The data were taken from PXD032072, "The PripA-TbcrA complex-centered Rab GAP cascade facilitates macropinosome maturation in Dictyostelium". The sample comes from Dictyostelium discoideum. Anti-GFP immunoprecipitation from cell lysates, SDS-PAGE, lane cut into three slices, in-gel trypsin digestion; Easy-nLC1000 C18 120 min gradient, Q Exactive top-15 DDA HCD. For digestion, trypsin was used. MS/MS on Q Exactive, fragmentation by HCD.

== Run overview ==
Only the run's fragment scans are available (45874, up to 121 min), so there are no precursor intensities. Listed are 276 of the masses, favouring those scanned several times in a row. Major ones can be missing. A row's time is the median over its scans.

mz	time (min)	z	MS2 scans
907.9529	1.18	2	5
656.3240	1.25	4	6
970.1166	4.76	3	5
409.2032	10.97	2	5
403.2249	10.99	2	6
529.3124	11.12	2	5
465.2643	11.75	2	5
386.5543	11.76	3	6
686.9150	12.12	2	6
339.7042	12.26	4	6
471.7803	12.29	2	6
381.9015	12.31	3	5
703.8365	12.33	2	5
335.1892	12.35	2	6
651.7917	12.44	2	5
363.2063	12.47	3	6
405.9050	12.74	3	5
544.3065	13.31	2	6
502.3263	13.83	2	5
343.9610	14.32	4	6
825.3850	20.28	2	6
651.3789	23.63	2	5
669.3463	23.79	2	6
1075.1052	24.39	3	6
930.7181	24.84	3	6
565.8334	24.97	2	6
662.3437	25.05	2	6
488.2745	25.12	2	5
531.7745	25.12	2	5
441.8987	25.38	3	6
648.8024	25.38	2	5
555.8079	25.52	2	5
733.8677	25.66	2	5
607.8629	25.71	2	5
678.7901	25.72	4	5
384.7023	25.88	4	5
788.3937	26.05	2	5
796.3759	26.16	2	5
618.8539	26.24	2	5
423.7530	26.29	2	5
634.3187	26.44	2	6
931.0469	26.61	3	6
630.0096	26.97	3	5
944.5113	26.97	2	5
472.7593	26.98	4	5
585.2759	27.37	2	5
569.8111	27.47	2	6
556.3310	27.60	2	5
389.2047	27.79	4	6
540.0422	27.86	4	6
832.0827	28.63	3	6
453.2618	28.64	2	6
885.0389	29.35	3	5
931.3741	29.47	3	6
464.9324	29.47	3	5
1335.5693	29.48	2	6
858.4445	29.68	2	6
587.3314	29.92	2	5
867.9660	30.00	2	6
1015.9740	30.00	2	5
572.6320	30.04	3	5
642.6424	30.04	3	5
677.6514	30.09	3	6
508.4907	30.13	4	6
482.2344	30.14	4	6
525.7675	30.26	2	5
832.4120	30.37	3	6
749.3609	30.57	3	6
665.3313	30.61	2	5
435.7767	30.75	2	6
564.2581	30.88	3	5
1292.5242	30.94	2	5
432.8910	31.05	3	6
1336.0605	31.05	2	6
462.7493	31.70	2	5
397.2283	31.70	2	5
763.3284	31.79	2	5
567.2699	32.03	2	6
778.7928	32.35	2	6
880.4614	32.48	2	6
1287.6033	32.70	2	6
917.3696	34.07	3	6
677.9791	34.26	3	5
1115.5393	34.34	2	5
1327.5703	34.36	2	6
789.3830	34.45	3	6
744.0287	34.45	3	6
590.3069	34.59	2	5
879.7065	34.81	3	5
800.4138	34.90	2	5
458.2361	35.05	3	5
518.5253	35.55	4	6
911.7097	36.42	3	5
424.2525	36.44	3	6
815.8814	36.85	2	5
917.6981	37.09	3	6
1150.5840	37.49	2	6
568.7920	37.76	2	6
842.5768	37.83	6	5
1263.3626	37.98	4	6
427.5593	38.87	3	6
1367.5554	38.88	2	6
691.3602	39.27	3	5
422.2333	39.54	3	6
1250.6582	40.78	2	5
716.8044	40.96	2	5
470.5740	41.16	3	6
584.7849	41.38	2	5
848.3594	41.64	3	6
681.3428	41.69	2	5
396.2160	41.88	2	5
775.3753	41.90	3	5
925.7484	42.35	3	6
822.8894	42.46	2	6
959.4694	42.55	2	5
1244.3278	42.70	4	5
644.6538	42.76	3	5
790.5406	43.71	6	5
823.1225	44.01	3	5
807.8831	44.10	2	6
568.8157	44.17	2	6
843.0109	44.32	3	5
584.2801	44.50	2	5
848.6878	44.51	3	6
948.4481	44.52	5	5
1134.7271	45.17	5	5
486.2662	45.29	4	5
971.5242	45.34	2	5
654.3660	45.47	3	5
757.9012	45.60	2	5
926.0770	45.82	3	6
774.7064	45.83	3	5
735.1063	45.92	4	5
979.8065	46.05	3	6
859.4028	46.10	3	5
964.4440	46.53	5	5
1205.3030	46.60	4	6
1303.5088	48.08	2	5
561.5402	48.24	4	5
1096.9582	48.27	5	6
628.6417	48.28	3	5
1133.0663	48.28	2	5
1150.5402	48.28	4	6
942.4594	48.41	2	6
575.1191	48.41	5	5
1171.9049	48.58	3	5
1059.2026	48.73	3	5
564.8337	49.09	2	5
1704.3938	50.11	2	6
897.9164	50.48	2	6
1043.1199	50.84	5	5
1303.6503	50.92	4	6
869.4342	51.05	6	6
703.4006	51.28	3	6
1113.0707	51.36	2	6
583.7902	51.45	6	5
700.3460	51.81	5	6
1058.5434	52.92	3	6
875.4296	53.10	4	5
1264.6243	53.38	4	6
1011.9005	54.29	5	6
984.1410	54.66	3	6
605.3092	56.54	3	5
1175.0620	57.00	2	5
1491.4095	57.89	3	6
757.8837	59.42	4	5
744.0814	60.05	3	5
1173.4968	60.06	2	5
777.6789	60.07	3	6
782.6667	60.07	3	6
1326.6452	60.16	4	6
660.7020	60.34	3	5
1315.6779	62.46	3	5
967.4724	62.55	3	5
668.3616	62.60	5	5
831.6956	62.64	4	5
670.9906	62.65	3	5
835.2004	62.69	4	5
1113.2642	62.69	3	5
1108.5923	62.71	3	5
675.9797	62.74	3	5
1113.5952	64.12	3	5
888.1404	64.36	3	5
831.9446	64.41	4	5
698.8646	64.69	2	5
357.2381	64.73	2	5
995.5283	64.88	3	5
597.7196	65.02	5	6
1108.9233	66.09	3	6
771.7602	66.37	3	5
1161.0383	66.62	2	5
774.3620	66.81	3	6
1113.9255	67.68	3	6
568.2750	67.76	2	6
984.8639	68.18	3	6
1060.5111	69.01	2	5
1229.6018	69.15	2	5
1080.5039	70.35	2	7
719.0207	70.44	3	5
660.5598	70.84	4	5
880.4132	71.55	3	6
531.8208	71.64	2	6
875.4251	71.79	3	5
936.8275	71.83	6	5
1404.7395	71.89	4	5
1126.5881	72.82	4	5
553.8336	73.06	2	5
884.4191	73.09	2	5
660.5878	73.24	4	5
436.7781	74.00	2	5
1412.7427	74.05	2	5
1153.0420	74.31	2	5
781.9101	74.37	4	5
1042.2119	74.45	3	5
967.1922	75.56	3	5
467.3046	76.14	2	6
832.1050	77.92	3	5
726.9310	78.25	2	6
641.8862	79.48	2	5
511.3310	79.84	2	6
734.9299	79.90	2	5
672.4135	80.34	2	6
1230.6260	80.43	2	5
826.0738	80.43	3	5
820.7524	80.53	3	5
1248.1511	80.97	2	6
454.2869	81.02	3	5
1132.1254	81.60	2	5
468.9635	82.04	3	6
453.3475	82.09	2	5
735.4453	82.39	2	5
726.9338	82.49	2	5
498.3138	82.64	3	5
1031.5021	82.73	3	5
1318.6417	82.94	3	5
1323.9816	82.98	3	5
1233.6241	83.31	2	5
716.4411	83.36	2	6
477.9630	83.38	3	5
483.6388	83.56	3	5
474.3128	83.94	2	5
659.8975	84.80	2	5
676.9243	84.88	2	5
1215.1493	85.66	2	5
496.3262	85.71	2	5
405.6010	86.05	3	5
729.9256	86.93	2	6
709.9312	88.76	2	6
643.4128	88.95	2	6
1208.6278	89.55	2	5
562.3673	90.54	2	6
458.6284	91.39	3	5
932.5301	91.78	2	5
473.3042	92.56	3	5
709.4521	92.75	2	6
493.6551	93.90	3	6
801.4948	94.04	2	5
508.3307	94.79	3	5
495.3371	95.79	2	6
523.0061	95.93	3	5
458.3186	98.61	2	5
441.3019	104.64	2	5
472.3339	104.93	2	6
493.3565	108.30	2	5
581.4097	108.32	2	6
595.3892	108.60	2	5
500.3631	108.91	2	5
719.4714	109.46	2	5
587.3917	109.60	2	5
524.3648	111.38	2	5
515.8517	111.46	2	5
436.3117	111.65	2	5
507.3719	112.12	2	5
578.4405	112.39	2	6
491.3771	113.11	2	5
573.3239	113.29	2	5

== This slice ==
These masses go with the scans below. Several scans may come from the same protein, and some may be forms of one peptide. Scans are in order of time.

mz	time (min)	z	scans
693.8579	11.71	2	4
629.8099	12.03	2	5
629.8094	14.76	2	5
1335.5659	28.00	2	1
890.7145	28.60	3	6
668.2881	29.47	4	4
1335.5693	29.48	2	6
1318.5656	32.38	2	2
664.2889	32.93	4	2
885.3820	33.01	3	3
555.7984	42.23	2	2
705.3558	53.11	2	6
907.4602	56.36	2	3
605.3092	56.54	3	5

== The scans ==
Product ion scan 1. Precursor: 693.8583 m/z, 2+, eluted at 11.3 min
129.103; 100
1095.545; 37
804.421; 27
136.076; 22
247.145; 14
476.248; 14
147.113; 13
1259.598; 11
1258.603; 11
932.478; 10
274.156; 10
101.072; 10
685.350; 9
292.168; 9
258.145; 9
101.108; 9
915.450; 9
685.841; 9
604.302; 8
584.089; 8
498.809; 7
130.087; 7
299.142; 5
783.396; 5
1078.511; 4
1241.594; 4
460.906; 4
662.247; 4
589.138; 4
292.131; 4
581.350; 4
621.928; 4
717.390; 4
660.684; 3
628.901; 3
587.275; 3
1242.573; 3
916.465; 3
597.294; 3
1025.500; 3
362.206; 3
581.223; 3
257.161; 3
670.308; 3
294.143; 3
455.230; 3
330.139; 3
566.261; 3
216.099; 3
Assignment: KYYQSLQNSQK (confidence 0.99)
From: PH domain-containing protein DDB_G0275795 (DDB_G0275795, Q1ZXL0)
What each peak is: y1 +K = 147.113; y3 +SQ = 362.206; y4 +N = 476.248; y5 +Q = 604.302; y6 +L = 717.390; y7 +S = 804.421; y8 +Q = 932.478; y9 +Y = 1095.545; y10 +Y = 1258.603; b2 +KY = 292.168; b3 +Y = 455.230; b5 +QS = 670.308; b6 +L = 783.396; b8 +QN = 1025.500; y1-H2O = 129.103; y1-NH3 = 130.087; y2-H2O = 257.161; y2-NH3 = 258.145; y5-NH3 = 587.275; y5-NH3(2+) = 294.143; y8-NH3 = 915.450; y9-NH3 = 1078.511; y10-NH3 = 1241.594; b2-H2O = 274.156; b4-NH3 = 566.261; a1 = 101.108; p-NH3(2+) = 685.350; internal QS = 216.099; internal YQ = 292.131; internal QNS = 330.139; Q immonium = 101.072; Y immonium = 136.076; y10 isotope = 1259.598

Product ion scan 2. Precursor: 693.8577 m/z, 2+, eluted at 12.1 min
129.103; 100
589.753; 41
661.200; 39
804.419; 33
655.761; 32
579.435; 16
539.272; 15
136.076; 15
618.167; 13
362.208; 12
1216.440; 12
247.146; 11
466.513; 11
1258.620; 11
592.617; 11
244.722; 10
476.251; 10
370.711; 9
The same precursor as scan 1. The peaks in common include scan 1's y3, y4, y7 and y10.
Assignment: KYYQSLQNSQK (confidence 0.90)
From: PH domain-containing protein DDB_G0275795 (DDB_G0275795, Q1ZXL0)
What each peak is: y3 +SQK = 362.208; y4 +N = 476.251; y7 +SLQ = 804.419; y10 +YYQ = 1258.620; y1-H2O = 129.103; y9-H2O(2+) = 539.272; Y immonium = 136.076

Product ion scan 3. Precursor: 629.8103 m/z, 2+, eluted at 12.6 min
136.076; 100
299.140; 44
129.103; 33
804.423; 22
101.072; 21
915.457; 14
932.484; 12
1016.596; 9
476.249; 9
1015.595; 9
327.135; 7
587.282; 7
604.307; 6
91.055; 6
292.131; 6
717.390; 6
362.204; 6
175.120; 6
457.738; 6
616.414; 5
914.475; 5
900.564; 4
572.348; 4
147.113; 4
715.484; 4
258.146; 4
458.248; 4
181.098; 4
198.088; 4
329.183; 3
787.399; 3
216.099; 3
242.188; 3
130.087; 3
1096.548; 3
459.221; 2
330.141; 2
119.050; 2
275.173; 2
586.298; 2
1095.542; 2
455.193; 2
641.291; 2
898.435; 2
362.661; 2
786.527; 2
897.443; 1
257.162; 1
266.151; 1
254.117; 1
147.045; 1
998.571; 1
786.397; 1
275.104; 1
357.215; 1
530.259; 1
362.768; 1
Relative to scan 2, this peptide measures about 128.09 Da lighter. Shared peaks include scan 2's y3, y4 and y7.
Assignment: YYQSLQNSQK (confidence 0.99)
From: PH domain-containing protein DDB_G0275795 (DDB_G0275795, Q1ZXL0)
What each peak is: y1 +K = 147.113; y2 +Q = 275.173; y3 +S = 362.204; y4 +N = 476.249; y5 +Q = 604.307; y6 +L = 717.390; y7 +S = 804.423; y8 +Q = 932.484; y9 +Y = 1095.542; b2 +YY = 327.135; b3 +Q = 455.193; y1-H2O = 129.103; y1-NH3 = 130.087; y2-H2O = 257.162; y2-NH3 = 258.146; y4-NH3 = 459.221; y5-H2O = 586.298; y5-NH3 = 587.282; y7-NH3 = 787.399; y8-H2O = 914.475; y8-NH3 = 915.457; y8-H2O(2+) = 457.738; a2 = 299.140; internal QS-H2O = 198.088; internal QS = 216.099; internal YQ = 292.131; internal QSL = 329.183; internal QNS = 330.141; Q immonium = 101.072; Y immonium = 136.076; y9 isotope = 1096.548
Apparently also in the isolation window: LKDNAVTVIKR/2 at m/z 628.89, with y1 = 175.120; b2 = 242.188; b3 = 357.215; y5 = 616.414; y6 = 715.484; y7 = 786.527; y8 = 900.564; y9 = 1015.595

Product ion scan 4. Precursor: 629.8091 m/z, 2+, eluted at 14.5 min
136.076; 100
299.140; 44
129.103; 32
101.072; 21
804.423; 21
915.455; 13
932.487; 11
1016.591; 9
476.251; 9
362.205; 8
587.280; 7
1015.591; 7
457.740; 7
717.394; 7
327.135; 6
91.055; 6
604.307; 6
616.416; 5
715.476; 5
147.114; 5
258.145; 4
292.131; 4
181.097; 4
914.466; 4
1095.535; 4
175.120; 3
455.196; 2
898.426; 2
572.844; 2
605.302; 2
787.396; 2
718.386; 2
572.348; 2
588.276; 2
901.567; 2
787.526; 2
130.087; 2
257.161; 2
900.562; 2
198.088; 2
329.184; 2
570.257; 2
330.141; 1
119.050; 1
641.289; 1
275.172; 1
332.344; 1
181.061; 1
Same precursor as scan 3, but 2 min later. Recurring here: that scan's y2, y3, y4, y5, y6, y7, y8 and y9.
Assignment: YYQSLQNSQK (confidence 0.99)
From: PH domain-containing protein DDB_G0275795 (DDB_G0275795, Q1ZXL0)
What each peak is: y1 +K = 147.114; y2 +Q = 275.172; y3 +S = 362.205; y4 +N = 476.251; y5 +Q = 604.307; y6 +L = 717.394; y7 +S = 804.423; y8 +Q = 932.487; y9 +Y = 1095.535; b2 +YY = 327.135; b3 +Q = 455.196; y1-H2O = 129.103; y1-NH3 = 130.087; y2-H2O = 257.161; y2-NH3 = 258.145; y5-NH3 = 587.280; y7-NH3 = 787.396; y8-H2O = 914.466; y8-NH3 = 915.455; y8-H2O(2+) = 457.740; a2 = 299.140; internal YQ = 292.131; internal QSL = 329.184; internal QNS = 330.141; Q immonium = 101.072; Y immonium = 136.076

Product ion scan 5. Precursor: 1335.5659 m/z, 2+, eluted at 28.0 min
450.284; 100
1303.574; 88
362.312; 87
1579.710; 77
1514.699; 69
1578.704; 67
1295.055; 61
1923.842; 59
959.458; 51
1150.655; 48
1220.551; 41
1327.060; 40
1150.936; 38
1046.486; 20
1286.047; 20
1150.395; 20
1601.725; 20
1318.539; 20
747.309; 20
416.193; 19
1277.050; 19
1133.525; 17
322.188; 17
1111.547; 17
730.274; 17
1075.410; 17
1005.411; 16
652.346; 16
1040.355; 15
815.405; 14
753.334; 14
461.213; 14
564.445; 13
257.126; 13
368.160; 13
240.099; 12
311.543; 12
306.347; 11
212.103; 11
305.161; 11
Assignment: FGANANGN[Deamidated]GNSSPNM[Oxidation]SSSGSYSDFRK (confidence 0.85); else FGANAN[Deamidated]GNGNSSPNM[Oxidation]SSSGSYSDFRK (confidence 0.05)
From: PH domain-containing protein DDB_G0275795 (DDB_G0275795, Q1ZXL0)
What each peak is (top candidate): y3 +FRK = 450.284; y5 +SD = 652.346; y6 +Y = 815.405; y8 +GS = 959.458; y9 +S = 1046.486; y10 +S = 1133.525; y11 +S = 1220.551; y14 +PNM[Oxidation] = 1578.704; y18 = 1923.842; b5 = 461.213; b8 +NGN[Deamidated] = 747.309; b11 +GNS = 1005.411; y14-CH4SO = 1514.699; y15-CH4SO = 1601.725; b8-NH3 = 730.274; b12-NH3 = 1075.410; p-NH3(2+) = 1327.060; internal PN = 212.103; internal ANA = 257.126; y14 isotope = 1579.710

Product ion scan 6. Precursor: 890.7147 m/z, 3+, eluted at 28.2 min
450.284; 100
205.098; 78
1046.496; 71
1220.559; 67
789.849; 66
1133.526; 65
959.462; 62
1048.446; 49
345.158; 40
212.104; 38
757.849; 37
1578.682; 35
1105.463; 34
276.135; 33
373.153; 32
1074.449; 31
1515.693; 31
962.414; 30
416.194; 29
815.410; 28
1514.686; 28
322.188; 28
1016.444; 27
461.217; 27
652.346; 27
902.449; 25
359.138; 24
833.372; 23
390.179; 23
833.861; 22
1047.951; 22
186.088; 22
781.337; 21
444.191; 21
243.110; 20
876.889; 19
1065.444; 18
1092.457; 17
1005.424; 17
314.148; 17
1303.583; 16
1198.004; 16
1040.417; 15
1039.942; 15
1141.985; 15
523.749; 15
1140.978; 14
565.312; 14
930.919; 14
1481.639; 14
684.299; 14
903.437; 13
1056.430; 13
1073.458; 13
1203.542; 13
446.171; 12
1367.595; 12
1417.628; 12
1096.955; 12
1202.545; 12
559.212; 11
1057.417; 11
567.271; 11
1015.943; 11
The same neutral mass as scan 5, at another charge and at about the same time. A modification may sit on another residue here, which would move the fragments between the two sites. The peaks in common include that scan's y3, y5, y6, y8, y9, y10, y11 and y14.
Assignment: FGANAN[Deamidated]GNGNSSPNM[Oxidation]SSSGSYSDFRK (confidence 0.50); else FGANANGN[Deamidated]GNSSPNM[Oxidation]SSSGSYSDFRK (confidence 0.45)
From: PH domain-containing protein DDB_G0275795 (DDB_G0275795, Q1ZXL0)
What each peak is (top candidate): y3 +FRK = 450.284; y4 +D = 565.312; y5 +S = 652.346; y6 +Y = 815.410; y7 +S = 902.449; y8 +G = 959.462; y9 +S = 1046.496; y9(2+) = 523.749; y10 +S = 1133.526; y10(2+) = 567.271; y11 +S = 1220.559; y12 +M[Oxidation] = 1367.595; y12(2+) = 684.299; y13 +N = 1481.639; y14 +P = 1578.682; y14(2+) = 789.849; y15(2+) +S = 833.372; y16(2+) +S = 876.889; y18(2+) +GN = 962.414; y20(2+) +GN = 1047.951; y21(2+) +N[Deamidated] = 1105.463; y22(2+) +A = 1140.978; y23(2+) +N = 1198.004; b2 +FG = 205.098; b3 +A = 276.135; b4 +N = 390.179; b5 +A = 461.217; y11-H2O = 1202.545; y11-NH3 = 1203.542; y14-CH4SO = 1514.686; y14-CH4SO(2+) = 757.849; y14-NH3(2+) = 781.337; y20-CH4SO(2+) = 1015.943; y21-CH4SO(2+) = 1073.458; y21-NH3(2+) = 1096.955; b4-NH3 = 373.153; b5-NH3 = 444.191; b6-NH3 = 559.212; internal AN = 186.088; internal PN = 212.104; internal GAN = 243.110; internal GANA = 314.148; internal PNM[Oxidation] = 359.138; internal SPNM[Oxidation] = 446.171; y20(2+) isotope = 1048.446; y14-CH4SO isotope = 1515.693

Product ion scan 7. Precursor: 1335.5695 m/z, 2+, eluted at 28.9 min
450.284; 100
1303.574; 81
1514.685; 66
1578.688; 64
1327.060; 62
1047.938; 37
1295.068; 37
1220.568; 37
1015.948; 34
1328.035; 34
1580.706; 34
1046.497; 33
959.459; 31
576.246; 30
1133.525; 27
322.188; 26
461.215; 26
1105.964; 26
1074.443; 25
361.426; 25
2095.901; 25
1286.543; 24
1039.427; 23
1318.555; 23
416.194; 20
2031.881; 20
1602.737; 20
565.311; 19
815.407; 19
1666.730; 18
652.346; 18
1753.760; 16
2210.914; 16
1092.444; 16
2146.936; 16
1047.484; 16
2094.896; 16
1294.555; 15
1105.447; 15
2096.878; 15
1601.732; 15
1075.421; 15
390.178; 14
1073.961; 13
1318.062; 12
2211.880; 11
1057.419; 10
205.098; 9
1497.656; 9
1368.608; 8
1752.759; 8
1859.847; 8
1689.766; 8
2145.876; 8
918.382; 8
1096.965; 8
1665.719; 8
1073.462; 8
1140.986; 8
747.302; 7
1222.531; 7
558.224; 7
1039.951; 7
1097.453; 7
Same precursor as scan 5. A modification may sit on another residue here, which would move the fragments between the two sites. The peaks in common include that scan's y3, y5, y6, y8, y9, y10, y11 and y14.
Assignment: FGANAN[Deamidated]GNGNSSPNM[Oxidation]SSSGSYSDFRK (confidence 0.98)
From: PH domain-containing protein DDB_G0275795 (DDB_G0275795, Q1ZXL0)
What each peak is: y3 +FRK = 450.284; y4 +D = 565.311; y5 +S = 652.346; y6 +Y = 815.407; y8 +GS = 959.459; y9 +S = 1046.497; y10 +S = 1133.525; y11 +S = 1220.568; y14 +PNM[Oxidation] = 1578.688; y15 +S = 1665.719; y16 +S = 1752.759; y20 = 2094.896; y20(2+) = 1047.938; y21(2+) +N[Deamidated] = 1105.447; y22(2+) +A = 1140.986; b2 +FG = 205.098; b4 +AN = 390.178; b5 +A = 461.215; b6 +N[Deamidated] = 576.246; b8 +GN = 747.302; b10 +GN = 918.382; b12 +SS = 1092.444; y14-CH4SO = 1514.685; y15-CH4SO = 1601.732; y20-CH4SO(2+) = 1015.948; y20-NH3(2+) = 1039.427; y21-CH4SO(2+) = 1073.462; b6-H2O = 558.224; b12-H2O = 1074.443; b12-NH3 = 1075.421; p-NH3(2+) = 1327.060; y21-CH4SO(2+) isotope = 1073.961; y15-CH4SO isotope = 1602.737; y16 isotope = 1753.760; y20 isotope = 2095.901

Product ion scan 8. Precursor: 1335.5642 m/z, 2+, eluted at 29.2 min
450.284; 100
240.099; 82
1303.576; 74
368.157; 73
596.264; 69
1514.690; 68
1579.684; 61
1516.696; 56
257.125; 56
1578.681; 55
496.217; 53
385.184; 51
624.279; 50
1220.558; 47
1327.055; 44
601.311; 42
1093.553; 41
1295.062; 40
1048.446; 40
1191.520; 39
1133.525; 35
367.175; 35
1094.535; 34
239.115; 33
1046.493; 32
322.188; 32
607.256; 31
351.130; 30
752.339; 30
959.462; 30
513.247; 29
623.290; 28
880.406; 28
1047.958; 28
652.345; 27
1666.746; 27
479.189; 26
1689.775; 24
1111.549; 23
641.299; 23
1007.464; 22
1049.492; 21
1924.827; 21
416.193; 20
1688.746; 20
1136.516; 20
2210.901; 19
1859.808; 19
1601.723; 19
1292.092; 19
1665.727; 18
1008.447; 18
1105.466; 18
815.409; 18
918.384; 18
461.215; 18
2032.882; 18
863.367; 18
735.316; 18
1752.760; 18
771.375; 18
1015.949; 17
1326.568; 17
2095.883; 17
The same precursor as scan 5. A modification may sit on another residue here, which would move the fragments between the two sites. Recurring here: that scan's y3, y5, y6, y8, y9, y10, y11 and y14.
Assignment: FGANANGNGN[Deamidated]SSPNM[Oxidation]SSSGSYSDFRK (confidence 0.65); else FGANANGN[Deamidated]GNSSPNM[Oxidation]SSSGSYSDFRK (confidence 0.15); else FGANAN[Deamidated]GNGNSSPNM[Oxidation]SSSGSYSDFRK (confidence 0.15)
From: PH domain-containing protein DDB_G0275795 (DDB_G0275795, Q1ZXL0)
What each peak is (top candidate): y3 +FRK = 450.284; y5 +SD = 652.345; y6 +Y = 815.409; y8 +GS = 959.462; y9 +S = 1046.493; y10 +S = 1133.525; y11 +S = 1220.558; y14 +PNM[Oxidation] = 1578.681; y15 +S = 1665.727; y16 +S = 1752.760; y18 +GN[Deamidated] = 1924.827; y20 +GN = 2095.883; y20(2+) = 1048.446; y21(2+) +N = 1105.466; b5 = 461.215; b10 = 918.384; y14-CH4SO = 1514.690; y15-CH4SO = 1601.723; p-CH4SO(2+) = 1303.576; p-H2O(2+) = 1326.568; p-NH3(2+) = 1327.055; internal ANA = 257.125; y14 isotope = 1579.684

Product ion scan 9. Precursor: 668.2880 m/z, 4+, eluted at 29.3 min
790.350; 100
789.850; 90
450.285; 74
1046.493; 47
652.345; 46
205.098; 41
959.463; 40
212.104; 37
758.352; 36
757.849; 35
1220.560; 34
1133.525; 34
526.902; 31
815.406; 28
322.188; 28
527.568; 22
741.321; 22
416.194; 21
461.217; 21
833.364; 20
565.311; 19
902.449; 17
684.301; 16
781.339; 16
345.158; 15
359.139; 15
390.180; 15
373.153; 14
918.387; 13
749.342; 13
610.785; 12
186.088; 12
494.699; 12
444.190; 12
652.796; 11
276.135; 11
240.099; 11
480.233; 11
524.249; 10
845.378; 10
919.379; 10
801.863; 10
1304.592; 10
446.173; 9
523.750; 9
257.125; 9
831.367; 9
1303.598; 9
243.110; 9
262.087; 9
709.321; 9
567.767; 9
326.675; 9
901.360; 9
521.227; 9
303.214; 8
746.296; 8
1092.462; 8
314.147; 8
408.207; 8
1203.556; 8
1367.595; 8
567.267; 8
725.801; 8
Assignment: FGANANGN[Deamidated]GNSSPNM[Oxidation]SSSGSYSDFRK (confidence 0.45); else FGANAN[Deamidated]GNGNSSPNM[Oxidation]SSSGSYSDFRK (confidence 0.30); else FGANANGNGN[Deamidated]SSPNM[Oxidation]SSSGSYSDFRK (confidence 0.10)
From: PH domain-containing protein DDB_G0275795 (DDB_G0275795, Q1ZXL0)
What each peak is (top candidate): y2 +RK = 303.214; y3 +F = 450.285; y4 +D = 565.311; y5 +S = 652.345; y5(2+) = 326.675; y6 +Y = 815.406; y6(2+) = 408.207; y7 +S = 902.449; y8 +G = 959.463; y8(2+) = 480.233; y9 +S = 1046.493; y9(2+) = 523.750; y10 +S = 1133.525; y10(2+) = 567.267; y11 +S = 1220.560; y11(2+) = 610.785; y12 +M[Oxidation] = 1367.595; y12(2+) = 684.301; y13(2+) +N = 741.321; y14(2+) +P = 789.850; y14(3+) = 526.902; y15(2+) +S = 833.364; b2 +FG = 205.098; b3 +A = 276.135; b4 +N = 390.180; b5 +A = 461.217; y12-CH4SO = 1303.598; y13-CH4SO(2+) = 709.321; y14-CH4SO(2+) = 757.849; y14-NH3(2+) = 781.339; b4-NH3 = 373.153; b5-NH3 = 444.190; internal AN = 186.088; internal PN = 212.104; internal GAN = 243.110; internal ANA = 257.125; internal NM[Oxidation] = 262.087; internal GANA = 314.147; internal PNM[Oxidation] = 359.139; internal SPNM[Oxidation] = 446.173; y9(2+) isotope = 524.249; y10(2+) isotope = 567.767; y14-CH4SO(2+) isotope = 758.352; y14(2+) isotope = 790.350; y12-CH4SO isotope = 1304.592

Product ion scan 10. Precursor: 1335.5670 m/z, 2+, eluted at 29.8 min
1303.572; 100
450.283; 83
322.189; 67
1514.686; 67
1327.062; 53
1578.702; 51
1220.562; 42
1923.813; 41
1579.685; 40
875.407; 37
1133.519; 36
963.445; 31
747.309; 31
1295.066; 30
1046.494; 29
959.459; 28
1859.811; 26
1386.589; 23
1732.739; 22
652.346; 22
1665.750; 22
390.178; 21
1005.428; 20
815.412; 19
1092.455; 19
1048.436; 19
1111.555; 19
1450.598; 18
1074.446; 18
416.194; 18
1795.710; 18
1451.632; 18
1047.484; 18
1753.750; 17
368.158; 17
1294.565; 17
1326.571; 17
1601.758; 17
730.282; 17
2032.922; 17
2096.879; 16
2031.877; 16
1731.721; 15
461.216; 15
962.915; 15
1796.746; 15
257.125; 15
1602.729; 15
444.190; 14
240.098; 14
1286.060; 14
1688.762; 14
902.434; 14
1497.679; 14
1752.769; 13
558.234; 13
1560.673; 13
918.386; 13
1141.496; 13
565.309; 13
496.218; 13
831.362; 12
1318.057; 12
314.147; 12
Same precursor as scan 5, but 2 min later. Recurring here: scan 5's y5, y6, y8, y9, y10, y11, y14 and y18.
Assignment: FGANANGN[Deamidated]GNSSPNM[Oxidation]SSSGSYSDFRK (confidence 0.95)
From: PH domain-containing protein DDB_G0275795 (DDB_G0275795, Q1ZXL0)
What each peak is: y3 +FRK = 450.283; y4 +D = 565.309; y5 +S = 652.346; y6 +Y = 815.412; y7 +S = 902.434; y8 +G = 959.459; y9 +S = 1046.494; y10 +S = 1133.519; y11 +S = 1220.562; y14 +PNM[Oxidation] = 1578.702; y15 +S = 1665.750; y16 +S = 1752.769; y18 +GN = 1923.813; y20(2+) +GN[Deamidated] = 1048.436; b4 = 390.178; b5 +A = 461.216; b8 +NGN[Deamidated] = 747.309; b10 +GN = 918.386; b12 +SS = 1092.455; y14-CH4SO = 1514.686; y14-H2O = 1560.673; y16-CH4SO = 1688.762; y18-CH4SO = 1859.811; y20-CH4SO = 2031.877; b5-NH3 = 444.190; b6-NH3 = 558.234; b8-NH3 = 730.282; p-CH4SO(2+) = 1303.572; p-H2O(2+) = 1326.571; p-NH3(2+) = 1327.062; internal ANA = 257.125; internal GANA = 314.147

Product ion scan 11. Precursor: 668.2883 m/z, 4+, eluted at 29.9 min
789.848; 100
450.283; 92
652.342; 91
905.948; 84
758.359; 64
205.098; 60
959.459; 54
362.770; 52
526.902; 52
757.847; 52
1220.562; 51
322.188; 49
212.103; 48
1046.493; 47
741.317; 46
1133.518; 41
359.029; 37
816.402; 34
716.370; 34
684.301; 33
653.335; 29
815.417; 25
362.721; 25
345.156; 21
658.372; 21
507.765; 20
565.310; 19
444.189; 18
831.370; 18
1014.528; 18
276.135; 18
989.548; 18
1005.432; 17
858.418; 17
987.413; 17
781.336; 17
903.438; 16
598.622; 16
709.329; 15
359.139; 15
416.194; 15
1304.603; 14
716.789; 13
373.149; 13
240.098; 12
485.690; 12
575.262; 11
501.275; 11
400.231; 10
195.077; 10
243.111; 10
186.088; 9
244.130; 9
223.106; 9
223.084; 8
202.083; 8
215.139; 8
The same neutral mass as scan 7, in a different charge state. A modification may sit on another residue here, which would move the fragments between the two sites. The peaks in common include that scan's y3, y4, y5, y6, y8, y9, y10 and y11.
Assignment: FGANANGN[Deamidated]GNSSPNM[Oxidation]SSSGSYSDFRK (confidence 0.50); else FGANAN[Deamidated]GNGNSSPNM[Oxidation]SSSGSYSDFRK (confidence 0.20); else FGANANGNGN[Deamidated]SSPNM[Oxidation]SSSGSYSDFRK (confidence 0.10); else something else (confidence 0.20)
From: PH domain-containing protein DDB_G0275795 (DDB_G0275795, Q1ZXL0)
What each peak is (top candidate): y3 +FRK = 450.283; y4 +D = 565.310; y5 +S = 652.342; y6 +Y = 815.417; y8 +GS = 959.459; y9 +S = 1046.493; y10 +S = 1133.518; y11 +S = 1220.562; y12(2+) +M[Oxidation] = 684.301; y13(2+) +N = 741.317; y14(2+) +P = 789.848; y14(3+) = 526.902; b2 +FG = 205.098; b3 +A = 276.135; b6 +NAN = 575.262; y14-CH4SO(2+) = 757.847; y14-NH3(2+) = 781.336; b4-NH3 = 373.149; b5-NH3 = 444.189; internal AN = 186.088; internal NS = 202.083; internal PN = 212.103; internal GAN = 243.111; internal PNM[Oxidation] = 359.139

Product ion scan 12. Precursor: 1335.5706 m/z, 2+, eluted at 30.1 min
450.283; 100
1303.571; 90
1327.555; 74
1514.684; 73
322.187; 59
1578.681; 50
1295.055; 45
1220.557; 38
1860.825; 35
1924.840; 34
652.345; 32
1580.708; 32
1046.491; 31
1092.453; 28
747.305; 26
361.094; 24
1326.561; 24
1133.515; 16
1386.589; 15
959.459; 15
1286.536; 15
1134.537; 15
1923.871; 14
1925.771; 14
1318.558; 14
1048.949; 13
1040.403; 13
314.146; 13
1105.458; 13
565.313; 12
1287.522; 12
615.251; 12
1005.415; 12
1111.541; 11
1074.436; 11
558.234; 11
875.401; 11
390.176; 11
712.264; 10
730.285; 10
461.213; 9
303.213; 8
Same precursor as scan 7. A modification may sit on another residue here, which would move the fragments between the two sites. Shared peaks include scan 7's y4, y5, y8, y9, y10, y11, y14 and y21(2+).
Assignment: FGANANGN[Deamidated]GNSSPNM[Oxidation]SSSGSYSDFRK (confidence 0.65); else FGANAN[Deamidated]GNGNSSPNM[Oxidation]SSSGSYSDFRK (confidence 0.30)
From: PH domain-containing protein DDB_G0275795 (DDB_G0275795, Q1ZXL0)
What each peak is (top candidate): y2 +RK = 303.213; y3 +F = 450.283; y4 +D = 565.313; y5 +S = 652.345; y8 +GSY = 959.459; y9 +S = 1046.491; y10 +S = 1133.515; y11 +S = 1220.557; y14 +PNM[Oxidation] = 1578.681; y21(2+) = 1105.458; b4 = 390.176; b5 +A = 461.213; b8 +NGN[Deamidated] = 747.305; b11 +GNS = 1005.415; b12 +S = 1092.453; y14-CH4SO = 1514.684; b6-NH3 = 558.234; b7-NH3 = 615.251; b8-NH3 = 730.285; b12-H2O = 1074.436; p-H2O(2+) = 1326.561; internal GANA = 314.146

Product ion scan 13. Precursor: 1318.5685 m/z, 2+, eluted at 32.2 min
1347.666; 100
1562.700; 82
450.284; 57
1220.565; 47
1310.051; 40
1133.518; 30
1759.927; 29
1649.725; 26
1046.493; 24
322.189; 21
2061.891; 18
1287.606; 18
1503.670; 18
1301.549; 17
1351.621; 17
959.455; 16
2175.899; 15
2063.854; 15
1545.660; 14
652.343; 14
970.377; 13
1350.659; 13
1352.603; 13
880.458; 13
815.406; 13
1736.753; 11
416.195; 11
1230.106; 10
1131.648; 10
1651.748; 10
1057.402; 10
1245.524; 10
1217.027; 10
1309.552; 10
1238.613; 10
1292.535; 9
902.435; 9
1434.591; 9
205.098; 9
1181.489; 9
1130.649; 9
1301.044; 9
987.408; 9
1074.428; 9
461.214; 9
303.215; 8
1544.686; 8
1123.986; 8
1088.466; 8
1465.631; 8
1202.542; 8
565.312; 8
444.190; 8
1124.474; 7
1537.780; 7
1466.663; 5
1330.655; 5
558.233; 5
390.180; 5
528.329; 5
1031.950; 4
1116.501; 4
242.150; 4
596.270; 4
Assignment: FGANANGN[Ammonia-loss]GNSSPNMSSSGSYSDFRK (confidence 0.30); else FGANANGNGN[Ammonia-loss]SSPNMSSSGSYSDFRK (confidence 0.30); else FGANAN[Ammonia-loss]GNGNSSPNMSSSGSYSDFRK (confidence 0.15); else something else (confidence 0.25)
From: PH domain-containing protein DDB_G0275795 (DDB_G0275795, Q1ZXL0), if the peptide is right
What each peak is (top candidate): y2 +RK = 303.215; y3 +F = 450.284; y4 +D = 565.312; y5 +S = 652.343; y6 +Y = 815.406; y7 +S = 902.435; y8 +G = 959.455; y9 +S = 1046.493; y10 +S = 1133.518; y11 +S = 1220.565; y12 +M = 1351.621; y13 +N = 1465.631; y14 +P = 1562.700; y15 +S = 1649.725; y16 +S = 1736.753; y20 = 2061.891; y21 +N = 2175.899; y21(2+) = 1088.466; y22(2+) +A = 1123.986; b2 +FG = 205.098; b4 +AN = 390.180; b5 +A = 461.214; b11 = 987.408; b12 +S = 1074.428; b25(2+) = 1245.524; y10-NH3 = 1116.501; y11-H2O = 1202.542; y14-H2O = 1544.686; y14-NH3 = 1545.660; b5-NH3 = 444.190; b6-NH3 = 558.233; b11-NH3 = 970.377; b12-NH3 = 1057.402; p-H2O(2+) = 1309.552; p-NH3(2+) = 1310.051

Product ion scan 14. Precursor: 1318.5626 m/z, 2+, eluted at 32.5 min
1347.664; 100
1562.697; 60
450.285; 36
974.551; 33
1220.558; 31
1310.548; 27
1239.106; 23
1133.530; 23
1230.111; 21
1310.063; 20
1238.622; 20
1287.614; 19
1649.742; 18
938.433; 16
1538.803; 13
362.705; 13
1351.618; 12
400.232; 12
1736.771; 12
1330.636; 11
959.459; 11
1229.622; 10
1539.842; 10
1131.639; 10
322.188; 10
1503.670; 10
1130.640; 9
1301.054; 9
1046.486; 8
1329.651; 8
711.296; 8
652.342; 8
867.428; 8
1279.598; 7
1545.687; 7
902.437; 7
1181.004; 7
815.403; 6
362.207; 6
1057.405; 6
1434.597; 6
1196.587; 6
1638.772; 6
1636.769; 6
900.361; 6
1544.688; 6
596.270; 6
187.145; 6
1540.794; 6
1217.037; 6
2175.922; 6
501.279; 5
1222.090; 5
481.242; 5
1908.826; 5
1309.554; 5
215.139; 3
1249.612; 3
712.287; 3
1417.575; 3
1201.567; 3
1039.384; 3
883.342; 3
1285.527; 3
Assignment: FGANAN[Ammonia-loss]GNGNSSPNMSSSGSYSDFRK (confidence 0.25); else FGANANGN[Ammonia-loss]GNSSPNMSSSGSYSDFRK (confidence 0.25); else FGAN[Ammonia-loss]ANGNGNSSPNMSSSGSYSDFRK (confidence 0.15); else FGANANGNGN[Ammonia-loss]SSPNMSSSGSYSDFRK (confidence 0.10); else something else (confidence 0.25)
From: PH domain-containing protein DDB_G0275795 (DDB_G0275795, Q1ZXL0), if the peptide is right
What each peak is (top candidate): y3 +FRK = 450.285; y5 +SD = 652.342; y6 +Y = 815.403; y7 +S = 902.437; y8 +G = 959.459; y9 +S = 1046.486; y10 +S = 1133.530; y11 +S = 1220.558; y12 +M = 1351.618; y14 +PN = 1562.697; y15 +S = 1649.742; y16 +S = 1736.771; y21 = 2175.922; y23(2+) +NA = 1181.004; b10 = 900.361; b14 = 1285.527; y14-H2O = 1544.688; y14-NH3 = 1545.687; b8-H2O = 711.296; b10-NH3 = 883.342; b12-NH3 = 1057.405; p-H2O(2+) = 1309.554; p-NH3(2+) = 1310.063

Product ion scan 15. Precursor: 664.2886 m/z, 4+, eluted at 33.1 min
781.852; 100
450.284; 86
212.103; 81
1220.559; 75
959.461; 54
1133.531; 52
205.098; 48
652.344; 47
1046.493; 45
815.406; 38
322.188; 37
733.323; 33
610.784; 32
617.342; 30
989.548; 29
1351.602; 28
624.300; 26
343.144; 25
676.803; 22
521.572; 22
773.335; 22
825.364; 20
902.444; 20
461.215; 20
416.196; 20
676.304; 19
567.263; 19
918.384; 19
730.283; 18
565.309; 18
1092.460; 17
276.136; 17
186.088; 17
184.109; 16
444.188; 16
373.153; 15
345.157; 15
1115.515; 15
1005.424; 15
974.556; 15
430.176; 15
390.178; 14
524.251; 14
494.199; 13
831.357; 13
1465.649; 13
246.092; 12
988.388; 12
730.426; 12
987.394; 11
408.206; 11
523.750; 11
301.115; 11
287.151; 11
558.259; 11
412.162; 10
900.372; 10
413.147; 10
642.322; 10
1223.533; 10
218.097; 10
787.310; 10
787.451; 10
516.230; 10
Assignment: FGANAN[Deamidated]GNGNSSPNMSSSGSYSDFRK (confidence 0.50); else FGANANGN[Deamidated]GNSSPNMSSSGSYSDFRK (confidence 0.45)
From: PH domain-containing protein DDB_G0275795 (DDB_G0275795, Q1ZXL0)
What each peak is (top candidate): y3 +FRK = 450.284; y4 +D = 565.309; y5 +S = 652.344; y6 +Y = 815.406; y6(2+) = 408.206; y7 +S = 902.444; y8 +G = 959.461; y9 +S = 1046.493; y9(2+) = 523.750; y10 +S = 1133.531; y10(2+) = 567.263; y11 +S = 1220.559; y11(2+) = 610.784; y12 +M = 1351.602; y12(2+) = 676.304; y13 +N = 1465.649; y13(2+) = 733.323; y14(2+) +P = 781.852; y14(3+) = 521.572; y15(2+) +S = 825.364; b2 +FG = 205.098; b3 +A = 276.136; b4 +N = 390.178; b5 +A = 461.215; b10 = 918.384; y10-H2O = 1115.515; y10-H2O(2+) = 558.259; y14-NH3(2+) = 773.335; b4-NH3 = 373.153; b5-NH3 = 444.188; b8-NH3 = 730.283; b9-NH3 = 787.310; b10-H2O = 900.372; b11-H2O = 987.394; b11-NH3 = 988.388; internal PN-CO = 184.109; internal AN = 186.088; internal PN = 212.103; internal NM-CO = 218.097; internal NM = 246.092; internal NAN[Deamidated] = 301.115; internal PNM = 343.144; internal SPNM = 430.176; y9(2+) isotope = 524.251; y12(2+) isotope = 676.803

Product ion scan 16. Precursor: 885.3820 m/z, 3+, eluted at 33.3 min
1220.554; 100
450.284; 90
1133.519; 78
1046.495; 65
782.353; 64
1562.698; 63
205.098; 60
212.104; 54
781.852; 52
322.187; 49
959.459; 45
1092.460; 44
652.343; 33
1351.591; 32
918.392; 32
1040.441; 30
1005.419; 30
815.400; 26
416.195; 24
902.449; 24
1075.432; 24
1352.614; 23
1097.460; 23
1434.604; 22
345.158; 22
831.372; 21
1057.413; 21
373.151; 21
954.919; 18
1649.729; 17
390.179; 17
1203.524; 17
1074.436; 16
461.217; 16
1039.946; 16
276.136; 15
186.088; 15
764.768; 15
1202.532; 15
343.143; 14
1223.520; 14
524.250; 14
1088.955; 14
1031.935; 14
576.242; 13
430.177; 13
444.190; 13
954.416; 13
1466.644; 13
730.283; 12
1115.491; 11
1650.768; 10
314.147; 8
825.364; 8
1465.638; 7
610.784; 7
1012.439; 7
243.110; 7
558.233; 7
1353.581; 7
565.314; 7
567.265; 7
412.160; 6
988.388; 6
Against scan 5, the neutral mass is about 15.99 Da lighter. Recurring here: scan 5's b11, y3, y5, y6, y8, y9, y10 and y11. Moved by the same mass: scan 5's y14 to 1562.698.
Assignment: FGANAN[Deamidated]GNGNSSPNMSSSGSYSDFRK (confidence 0.75); else FGANANGN[Deamidated]GNSSPNMSSSGSYSDFRK (confidence 0.20)
From: PH domain-containing protein DDB_G0275795 (DDB_G0275795, Q1ZXL0)
What each peak is (top candidate): y3 +FRK = 450.284; y4 +D = 565.314; y5 +S = 652.343; y6 +Y = 815.400; y7 +S = 902.449; y8 +G = 959.459; y9 +S = 1046.495; y10 +S = 1133.519; y10(2+) = 567.265; y11 +S = 1220.554; y11(2+) = 610.784; y12 +M = 1351.591; y13 +N = 1465.638; y14 +P = 1562.698; y14(2+) = 781.852; y15 +S = 1649.729; y15(2+) = 825.364; y18(2+) +GNS = 954.416; y20(2+) +GN = 1039.946; y21(2+) +N[Deamidated] = 1097.460; b2 +FG = 205.098; b3 +A = 276.136; b4 +N = 390.179; b5 +A = 461.217; b6 +N[Deamidated] = 576.242; b11 = 1005.419; y11-H2O = 1202.532; y11-NH3 = 1203.524; y21-NH3(2+) = 1088.955; b4-NH3 = 373.151; b5-NH3 = 444.190; b6-H2O = 558.233; b8-NH3 = 730.283; b11-NH3 = 988.388; b12-H2O = 1074.436; internal AN = 186.088; internal PN = 212.104; internal GAN = 243.110; internal GANA = 314.147; internal PNM = 343.143; internal SPNM = 430.177; y14(2+) isotope = 782.353; y18(2+) isotope = 954.919; y20(2+) isotope = 1040.441; y13 isotope = 1466.644

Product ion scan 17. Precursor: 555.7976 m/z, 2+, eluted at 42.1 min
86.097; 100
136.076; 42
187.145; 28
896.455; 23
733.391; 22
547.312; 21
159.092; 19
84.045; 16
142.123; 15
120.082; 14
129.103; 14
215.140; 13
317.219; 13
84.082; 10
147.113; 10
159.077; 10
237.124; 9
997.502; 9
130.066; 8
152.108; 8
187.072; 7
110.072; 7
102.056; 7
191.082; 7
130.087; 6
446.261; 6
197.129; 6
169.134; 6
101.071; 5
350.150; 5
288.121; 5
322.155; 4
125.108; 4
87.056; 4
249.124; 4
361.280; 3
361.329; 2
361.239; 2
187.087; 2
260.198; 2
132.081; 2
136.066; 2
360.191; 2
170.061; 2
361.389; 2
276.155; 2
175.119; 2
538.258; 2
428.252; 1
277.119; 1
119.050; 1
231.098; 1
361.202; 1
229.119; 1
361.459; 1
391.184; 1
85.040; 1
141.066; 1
Assignment: LTYWTEGLK (confidence 0.99)
From: PH domain-containing protein DDB_G0275795 (DDB_G0275795, Q1ZXL0)
What each peak is: y1 +K = 147.113; y2 +L = 260.198; y3 +G = 317.219; y4 +E = 446.261; y5 +T = 547.312; y6 +W = 733.391; y7 +Y = 896.455; y8 +T = 997.502; b2 +LT = 215.140; y1-H2O = 129.103; y1-NH3 = 130.087; y4-H2O = 428.252; b2-H2O = 197.129; b3-H2O = 360.191; a2 = 187.145; internal EG-CO = 159.077; internal EG = 187.072; internal TE = 231.098; internal TEG = 288.121; internal YW-CO = 322.155; internal YW = 350.150; E-H2O immonium = 84.045; K-NH3 immonium = 84.082; L/I immonium = 86.097; E immonium = 102.056; Y immonium = 136.076; W immonium = 159.092

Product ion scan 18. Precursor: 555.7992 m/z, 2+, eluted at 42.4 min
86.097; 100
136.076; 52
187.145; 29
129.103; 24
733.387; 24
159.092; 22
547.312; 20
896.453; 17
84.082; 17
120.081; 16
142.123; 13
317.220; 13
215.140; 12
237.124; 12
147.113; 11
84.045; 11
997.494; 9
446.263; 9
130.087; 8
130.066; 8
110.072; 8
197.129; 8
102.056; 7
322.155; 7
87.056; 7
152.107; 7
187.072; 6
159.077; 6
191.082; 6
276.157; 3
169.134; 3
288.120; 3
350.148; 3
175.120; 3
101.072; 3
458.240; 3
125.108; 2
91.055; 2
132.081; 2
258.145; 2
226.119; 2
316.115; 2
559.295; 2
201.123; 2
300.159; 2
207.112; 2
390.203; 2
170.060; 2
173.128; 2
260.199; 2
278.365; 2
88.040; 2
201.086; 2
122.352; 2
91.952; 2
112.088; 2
Same precursor as scan 17 and at about the same time. The peaks in common include scan 17's y1, y2, y3, y4, y5, y6, y7 and y8.
Assignment: LTYWTEGLK (confidence 0.99)
From: PH domain-containing protein DDB_G0275795 (DDB_G0275795, Q1ZXL0)
What each peak is: y1 +K = 147.113; y2 +L = 260.199; y3 +G = 317.220; y4 +E = 446.263; y5 +T = 547.312; y6 +W = 733.387; y7 +Y = 896.453; y8 +T = 997.494; b2 +LT = 215.140; y1-H2O = 129.103; y1-NH3 = 130.087; b2-H2O = 197.129; a2 = 187.145; internal EG-CO = 159.077; internal EG = 187.072; internal TEG = 288.120; internal EGL = 300.159; internal YW-CO = 322.155; internal YW = 350.148; E-H2O immonium = 84.045; K-NH3 immonium = 84.082; L/I immonium = 86.097; E immonium = 102.056; Y immonium = 136.076; W immonium = 159.092

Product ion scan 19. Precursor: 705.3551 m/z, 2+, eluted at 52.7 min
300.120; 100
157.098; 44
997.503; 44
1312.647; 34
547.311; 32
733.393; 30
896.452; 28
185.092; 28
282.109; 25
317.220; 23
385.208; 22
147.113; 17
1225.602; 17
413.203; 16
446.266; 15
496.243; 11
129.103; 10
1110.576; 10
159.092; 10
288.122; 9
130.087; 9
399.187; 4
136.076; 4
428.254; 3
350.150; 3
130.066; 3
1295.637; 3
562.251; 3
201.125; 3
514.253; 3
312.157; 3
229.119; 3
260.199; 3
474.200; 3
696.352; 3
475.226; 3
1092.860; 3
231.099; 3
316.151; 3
Compared with scan 18, the neutral mass is about 299.11 Da heavier. Recurring here: scan 18's y1, y2, y3, y4, y5, y6, y7 and y8. Moved by the same mass: scan 18's b2 to 514.253 (b5 here).
Assignment: PSDLTYWTEGLK (confidence 0.99)
From: PH domain-containing protein DDB_G0275795 (DDB_G0275795, Q1ZXL0)
What each peak is: y1 +K = 147.113; y2 +L = 260.199; y3 +G = 317.220; y4 +E = 446.266; y5 +T = 547.311; y6 +W = 733.393; y7 +Y = 896.452; y8 +T = 997.503; y9 +L = 1110.576; y10 +D = 1225.602; y11 +S = 1312.647; b2 +PS = 185.092; b3 +D = 300.120; b4 +L = 413.203; b5 +T = 514.253; y1-H2O = 129.103; y1-NH3 = 130.087; y4-H2O = 428.254; y11-NH3 = 1295.637; b3-H2O = 282.109; b5-H2O = 496.243; a2 = 157.098; a4 = 385.208; p-H2O(2+) = 696.352; internal DL-CO = 201.125; internal DL = 229.119; internal TE = 231.099; internal TEG = 288.122; internal SDL = 316.151; internal YW = 350.150; internal WTEG = 474.200; Y immonium = 136.076; W immonium = 159.092

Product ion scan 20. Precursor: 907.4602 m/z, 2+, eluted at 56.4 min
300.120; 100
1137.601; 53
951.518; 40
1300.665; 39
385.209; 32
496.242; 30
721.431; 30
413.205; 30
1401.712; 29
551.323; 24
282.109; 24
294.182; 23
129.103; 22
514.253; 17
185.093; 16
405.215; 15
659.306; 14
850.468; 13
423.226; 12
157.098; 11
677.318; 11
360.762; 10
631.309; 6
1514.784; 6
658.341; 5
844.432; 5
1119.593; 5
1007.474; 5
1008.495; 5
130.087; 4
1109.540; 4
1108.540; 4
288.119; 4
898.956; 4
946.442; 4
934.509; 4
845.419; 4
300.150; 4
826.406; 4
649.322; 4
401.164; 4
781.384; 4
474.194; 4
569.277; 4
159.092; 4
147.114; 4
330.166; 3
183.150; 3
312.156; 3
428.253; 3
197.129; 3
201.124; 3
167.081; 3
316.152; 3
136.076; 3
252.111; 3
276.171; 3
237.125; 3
Compared with scan 19, the neutral mass is about 404.21 Da heavier. Recurring here: scan 19's b2, b3, b4, b5 and y1. Shifted by that mass: that scan's y3 to 721.431 (y6 here), y4 to 850.468 (y7 here), y5 to 951.518 (y8 here), y6 to 1137.601 (y9 here), y7 to 1300.665 (y10 here).
Assignment: PSDLTYWTEGLKEFK (confidence 0.99)
From: PH domain-containing protein DDB_G0275795 (DDB_G0275795, Q1ZXL0)
What each peak is: y1 +K = 147.114; y2 +F = 294.182; y3 +E = 423.226; y4 +K = 551.323; y6 +GL = 721.431; y7 +E = 850.468; y8 +T = 951.518; y9 +W = 1137.601; y10 +Y = 1300.665; y11 +T = 1401.712; y12 +L = 1514.784; b2 +PS = 185.093; b3 +D = 300.120; b4 +L = 413.205; b5 +T = 514.253; b6 +Y = 677.318; y1-H2O = 129.103; y1-NH3 = 130.087; y2-H2O = 276.171; y3-H2O = 405.215; y9-H2O = 1119.593; b2-H2O = 167.081; b3-H2O = 282.109; b5-H2O = 496.242; b6-H2O = 659.306; b8-H2O = 946.442; a2 = 157.098; a4 = 385.209; a6 = 649.322; internal TEG = 288.119; internal DLT-H2O = 312.156; internal SDL = 316.152; internal DLT = 330.166; internal EGLK = 428.253; Y immonium = 136.076; W immonium = 159.092

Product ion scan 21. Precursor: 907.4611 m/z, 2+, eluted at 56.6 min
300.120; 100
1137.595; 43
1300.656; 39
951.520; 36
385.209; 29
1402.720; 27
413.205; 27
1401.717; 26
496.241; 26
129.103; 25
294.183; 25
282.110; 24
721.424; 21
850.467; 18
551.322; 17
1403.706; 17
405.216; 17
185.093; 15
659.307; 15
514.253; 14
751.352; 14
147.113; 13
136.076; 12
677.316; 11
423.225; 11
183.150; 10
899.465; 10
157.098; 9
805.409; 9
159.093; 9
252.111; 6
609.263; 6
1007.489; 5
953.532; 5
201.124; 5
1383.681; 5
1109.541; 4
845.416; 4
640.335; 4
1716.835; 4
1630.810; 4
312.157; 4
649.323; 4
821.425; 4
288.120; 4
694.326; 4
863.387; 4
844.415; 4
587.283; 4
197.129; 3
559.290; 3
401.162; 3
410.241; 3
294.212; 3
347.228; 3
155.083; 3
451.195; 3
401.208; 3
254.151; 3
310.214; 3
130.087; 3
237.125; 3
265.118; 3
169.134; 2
Same precursor as scan 20 and at about the same time. The peaks in common include that scan's y3, y4, y6, y7, y8, y9, y10 and y11.
Assignment: PSDLTYWTEGLKEFK (confidence 0.99)
From: PH domain-containing protein DDB_G0275795 (DDB_G0275795, Q1ZXL0)
What each peak is: y1 +K = 147.113; y2 +F = 294.183; y3 +E = 423.225; y4 +K = 551.322; y6 +GL = 721.424; y7 +E = 850.467; y8 +T = 951.520; y9 +W = 1137.595; y10 +Y = 1300.656; y11 +T = 1401.717; y14 +SDL = 1716.835; b2 +PS = 185.093; b3 +D = 300.120; b4 +L = 413.205; b5 +T = 514.253; b6 +Y = 677.316; b7 +W = 863.387; y1-H2O = 129.103; y1-NH3 = 130.087; y3-H2O = 405.216; y11-H2O = 1383.681; b3-H2O = 282.110; b5-H2O = 496.241; b6-H2O = 659.307; a2 = 157.098; a4 = 385.209; a6 = 649.323; internal TY-CO = 237.125; internal TY = 265.118; internal TEG = 288.120; Y immonium = 136.076; W immonium = 159.093; y11 isotope = 1402.720

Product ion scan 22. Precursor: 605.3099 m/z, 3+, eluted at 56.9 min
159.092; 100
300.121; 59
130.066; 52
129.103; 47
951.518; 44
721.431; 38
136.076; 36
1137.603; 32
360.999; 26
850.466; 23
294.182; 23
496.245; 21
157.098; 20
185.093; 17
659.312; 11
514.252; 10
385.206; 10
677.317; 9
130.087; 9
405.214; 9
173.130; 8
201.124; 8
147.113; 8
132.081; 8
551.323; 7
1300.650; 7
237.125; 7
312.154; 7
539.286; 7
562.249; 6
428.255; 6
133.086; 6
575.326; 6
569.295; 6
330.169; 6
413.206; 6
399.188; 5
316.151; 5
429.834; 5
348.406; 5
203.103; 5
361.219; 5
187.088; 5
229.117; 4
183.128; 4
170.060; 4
The same neutral mass as scan 21, at another charge and at about the same time. The peaks in common include scan 21's y1, y2, y4, y6, y7, y8, y9 and y10.
Assignment: PSDLTYWTEGLKEFK (confidence 0.99)
From: PH domain-containing protein DDB_G0275795 (DDB_G0275795, Q1ZXL0)
What each peak is: y1 +K = 147.113; y2 +F = 294.182; y4 +KE = 551.323; y6 +GL = 721.431; y6(2+) = 361.219; y7 +E = 850.466; y8 +T = 951.518; y9 +W = 1137.603; y9(2+) = 569.295; y10 +Y = 1300.650; b2 +PS = 185.093; b3 +D = 300.121; b4 +L = 413.206; b5 +T = 514.252; b6 +Y = 677.317; y1-H2O = 129.103; y1-NH3 = 130.087; y3-H2O = 405.214; b5-H2O = 496.245; b6-H2O = 659.312; a2 = 157.098; internal DL-CO = 201.124; internal DL = 229.117; internal DLT-H2O = 312.154; internal SDL = 316.151; internal DLT = 330.169; internal EGLK = 428.255; Y immonium = 136.076; W immonium = 159.092

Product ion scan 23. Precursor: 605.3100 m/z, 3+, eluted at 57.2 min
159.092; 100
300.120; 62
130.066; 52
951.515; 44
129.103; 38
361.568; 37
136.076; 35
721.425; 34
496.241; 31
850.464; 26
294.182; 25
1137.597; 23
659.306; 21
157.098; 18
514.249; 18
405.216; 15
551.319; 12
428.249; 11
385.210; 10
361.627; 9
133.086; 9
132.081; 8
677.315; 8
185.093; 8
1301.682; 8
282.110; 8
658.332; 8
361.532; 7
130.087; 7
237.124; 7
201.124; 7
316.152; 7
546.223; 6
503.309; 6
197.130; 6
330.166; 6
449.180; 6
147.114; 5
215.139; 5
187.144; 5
Same precursor as scan 22 and at about the same time. Recurring here: that scan's b6, y1, y2, y4, y6, y7, y8 and y9.
Assignment: PSDLTYWTEGLKEFK (confidence 0.99)
From: PH domain-containing protein DDB_G0275795 (DDB_G0275795, Q1ZXL0)
What each peak is: y1 +K = 147.114; y2 +F = 294.182; y4 +KE = 551.319; y6 +GL = 721.425; y7 +E = 850.464; y8 +T = 951.515; y9 +W = 1137.597; b2 +PS = 185.093; b3 +D = 300.120; b5 +LT = 514.249; b6 +Y = 677.315; y1-H2O = 129.103; y1-NH3 = 130.087; y3-H2O = 405.216; b3-H2O = 282.110; b5-H2O = 496.241; b6-H2O = 659.306; a2 = 157.098; internal LT-CO = 187.144; internal LT-H2O = 197.130; internal LT = 215.139; internal SDL = 316.152; internal DLT = 330.166; internal EGLK = 428.249; Y immonium = 136.076; W immonium = 159.092

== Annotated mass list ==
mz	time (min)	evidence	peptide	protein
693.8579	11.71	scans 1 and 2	KYYQSLQNSQK	DDB_G0275795
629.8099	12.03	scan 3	YYQSLQNSQK	DDB_G0275795
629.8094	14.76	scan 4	YYQSLQNSQK	DDB_G0275795
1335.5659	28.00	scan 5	FGANANGN[Deamidated]GNSSPNM[Oxidation]SSSGSYSDFRK	DDB_G0275795
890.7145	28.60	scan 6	FGANAN[Deamidated]GNGNSSPNM[Oxidation]SSSGSYSDFRK (site uncertain)	DDB_G0275795
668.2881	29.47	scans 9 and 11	FGANANGN[Deamidated]GNSSPNM[Oxidation]SSSGSYSDFRK (uncertain)	DDB_G0275795
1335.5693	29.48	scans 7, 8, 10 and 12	FGANAN[Deamidated]GNGNSSPNM[Oxidation]SSSGSYSDFRK	DDB_G0275795
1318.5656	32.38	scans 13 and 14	FGANANGN[Ammonia-loss]GNSSPNMSSSGSYSDFRK (only a guess)	DDB_G0275795, if the peptide is right
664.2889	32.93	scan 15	FGANAN[Deamidated]GNGNSSPNMSSSGSYSDFRK (site uncertain)	DDB_G0275795
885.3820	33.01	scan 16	FGANAN[Deamidated]GNGNSSPNMSSSGSYSDFRK (site uncertain)	DDB_G0275795
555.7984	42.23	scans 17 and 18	LTYWTEGLK	DDB_G0275795
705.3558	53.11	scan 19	PSDLTYWTEGLK	DDB_G0275795
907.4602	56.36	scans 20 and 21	PSDLTYWTEGLKEFK	DDB_G0275795
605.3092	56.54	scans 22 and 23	PSDLTYWTEGLKEFK	DDB_G0275795

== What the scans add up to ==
- Scans 1, 2, 3, 4, 5, 6, 7, 8, 9, 10, 11, 12, 15, 16, 17, 18, 19, 20, 21, 22 and 23: 6 peptides of PH domain-containing protein DDB_G0275795 (DDB_G0275795, Q1ZXL0). These scans cover residues 201-252 of its 808 residues. Scans 13 and 14 may belong here too.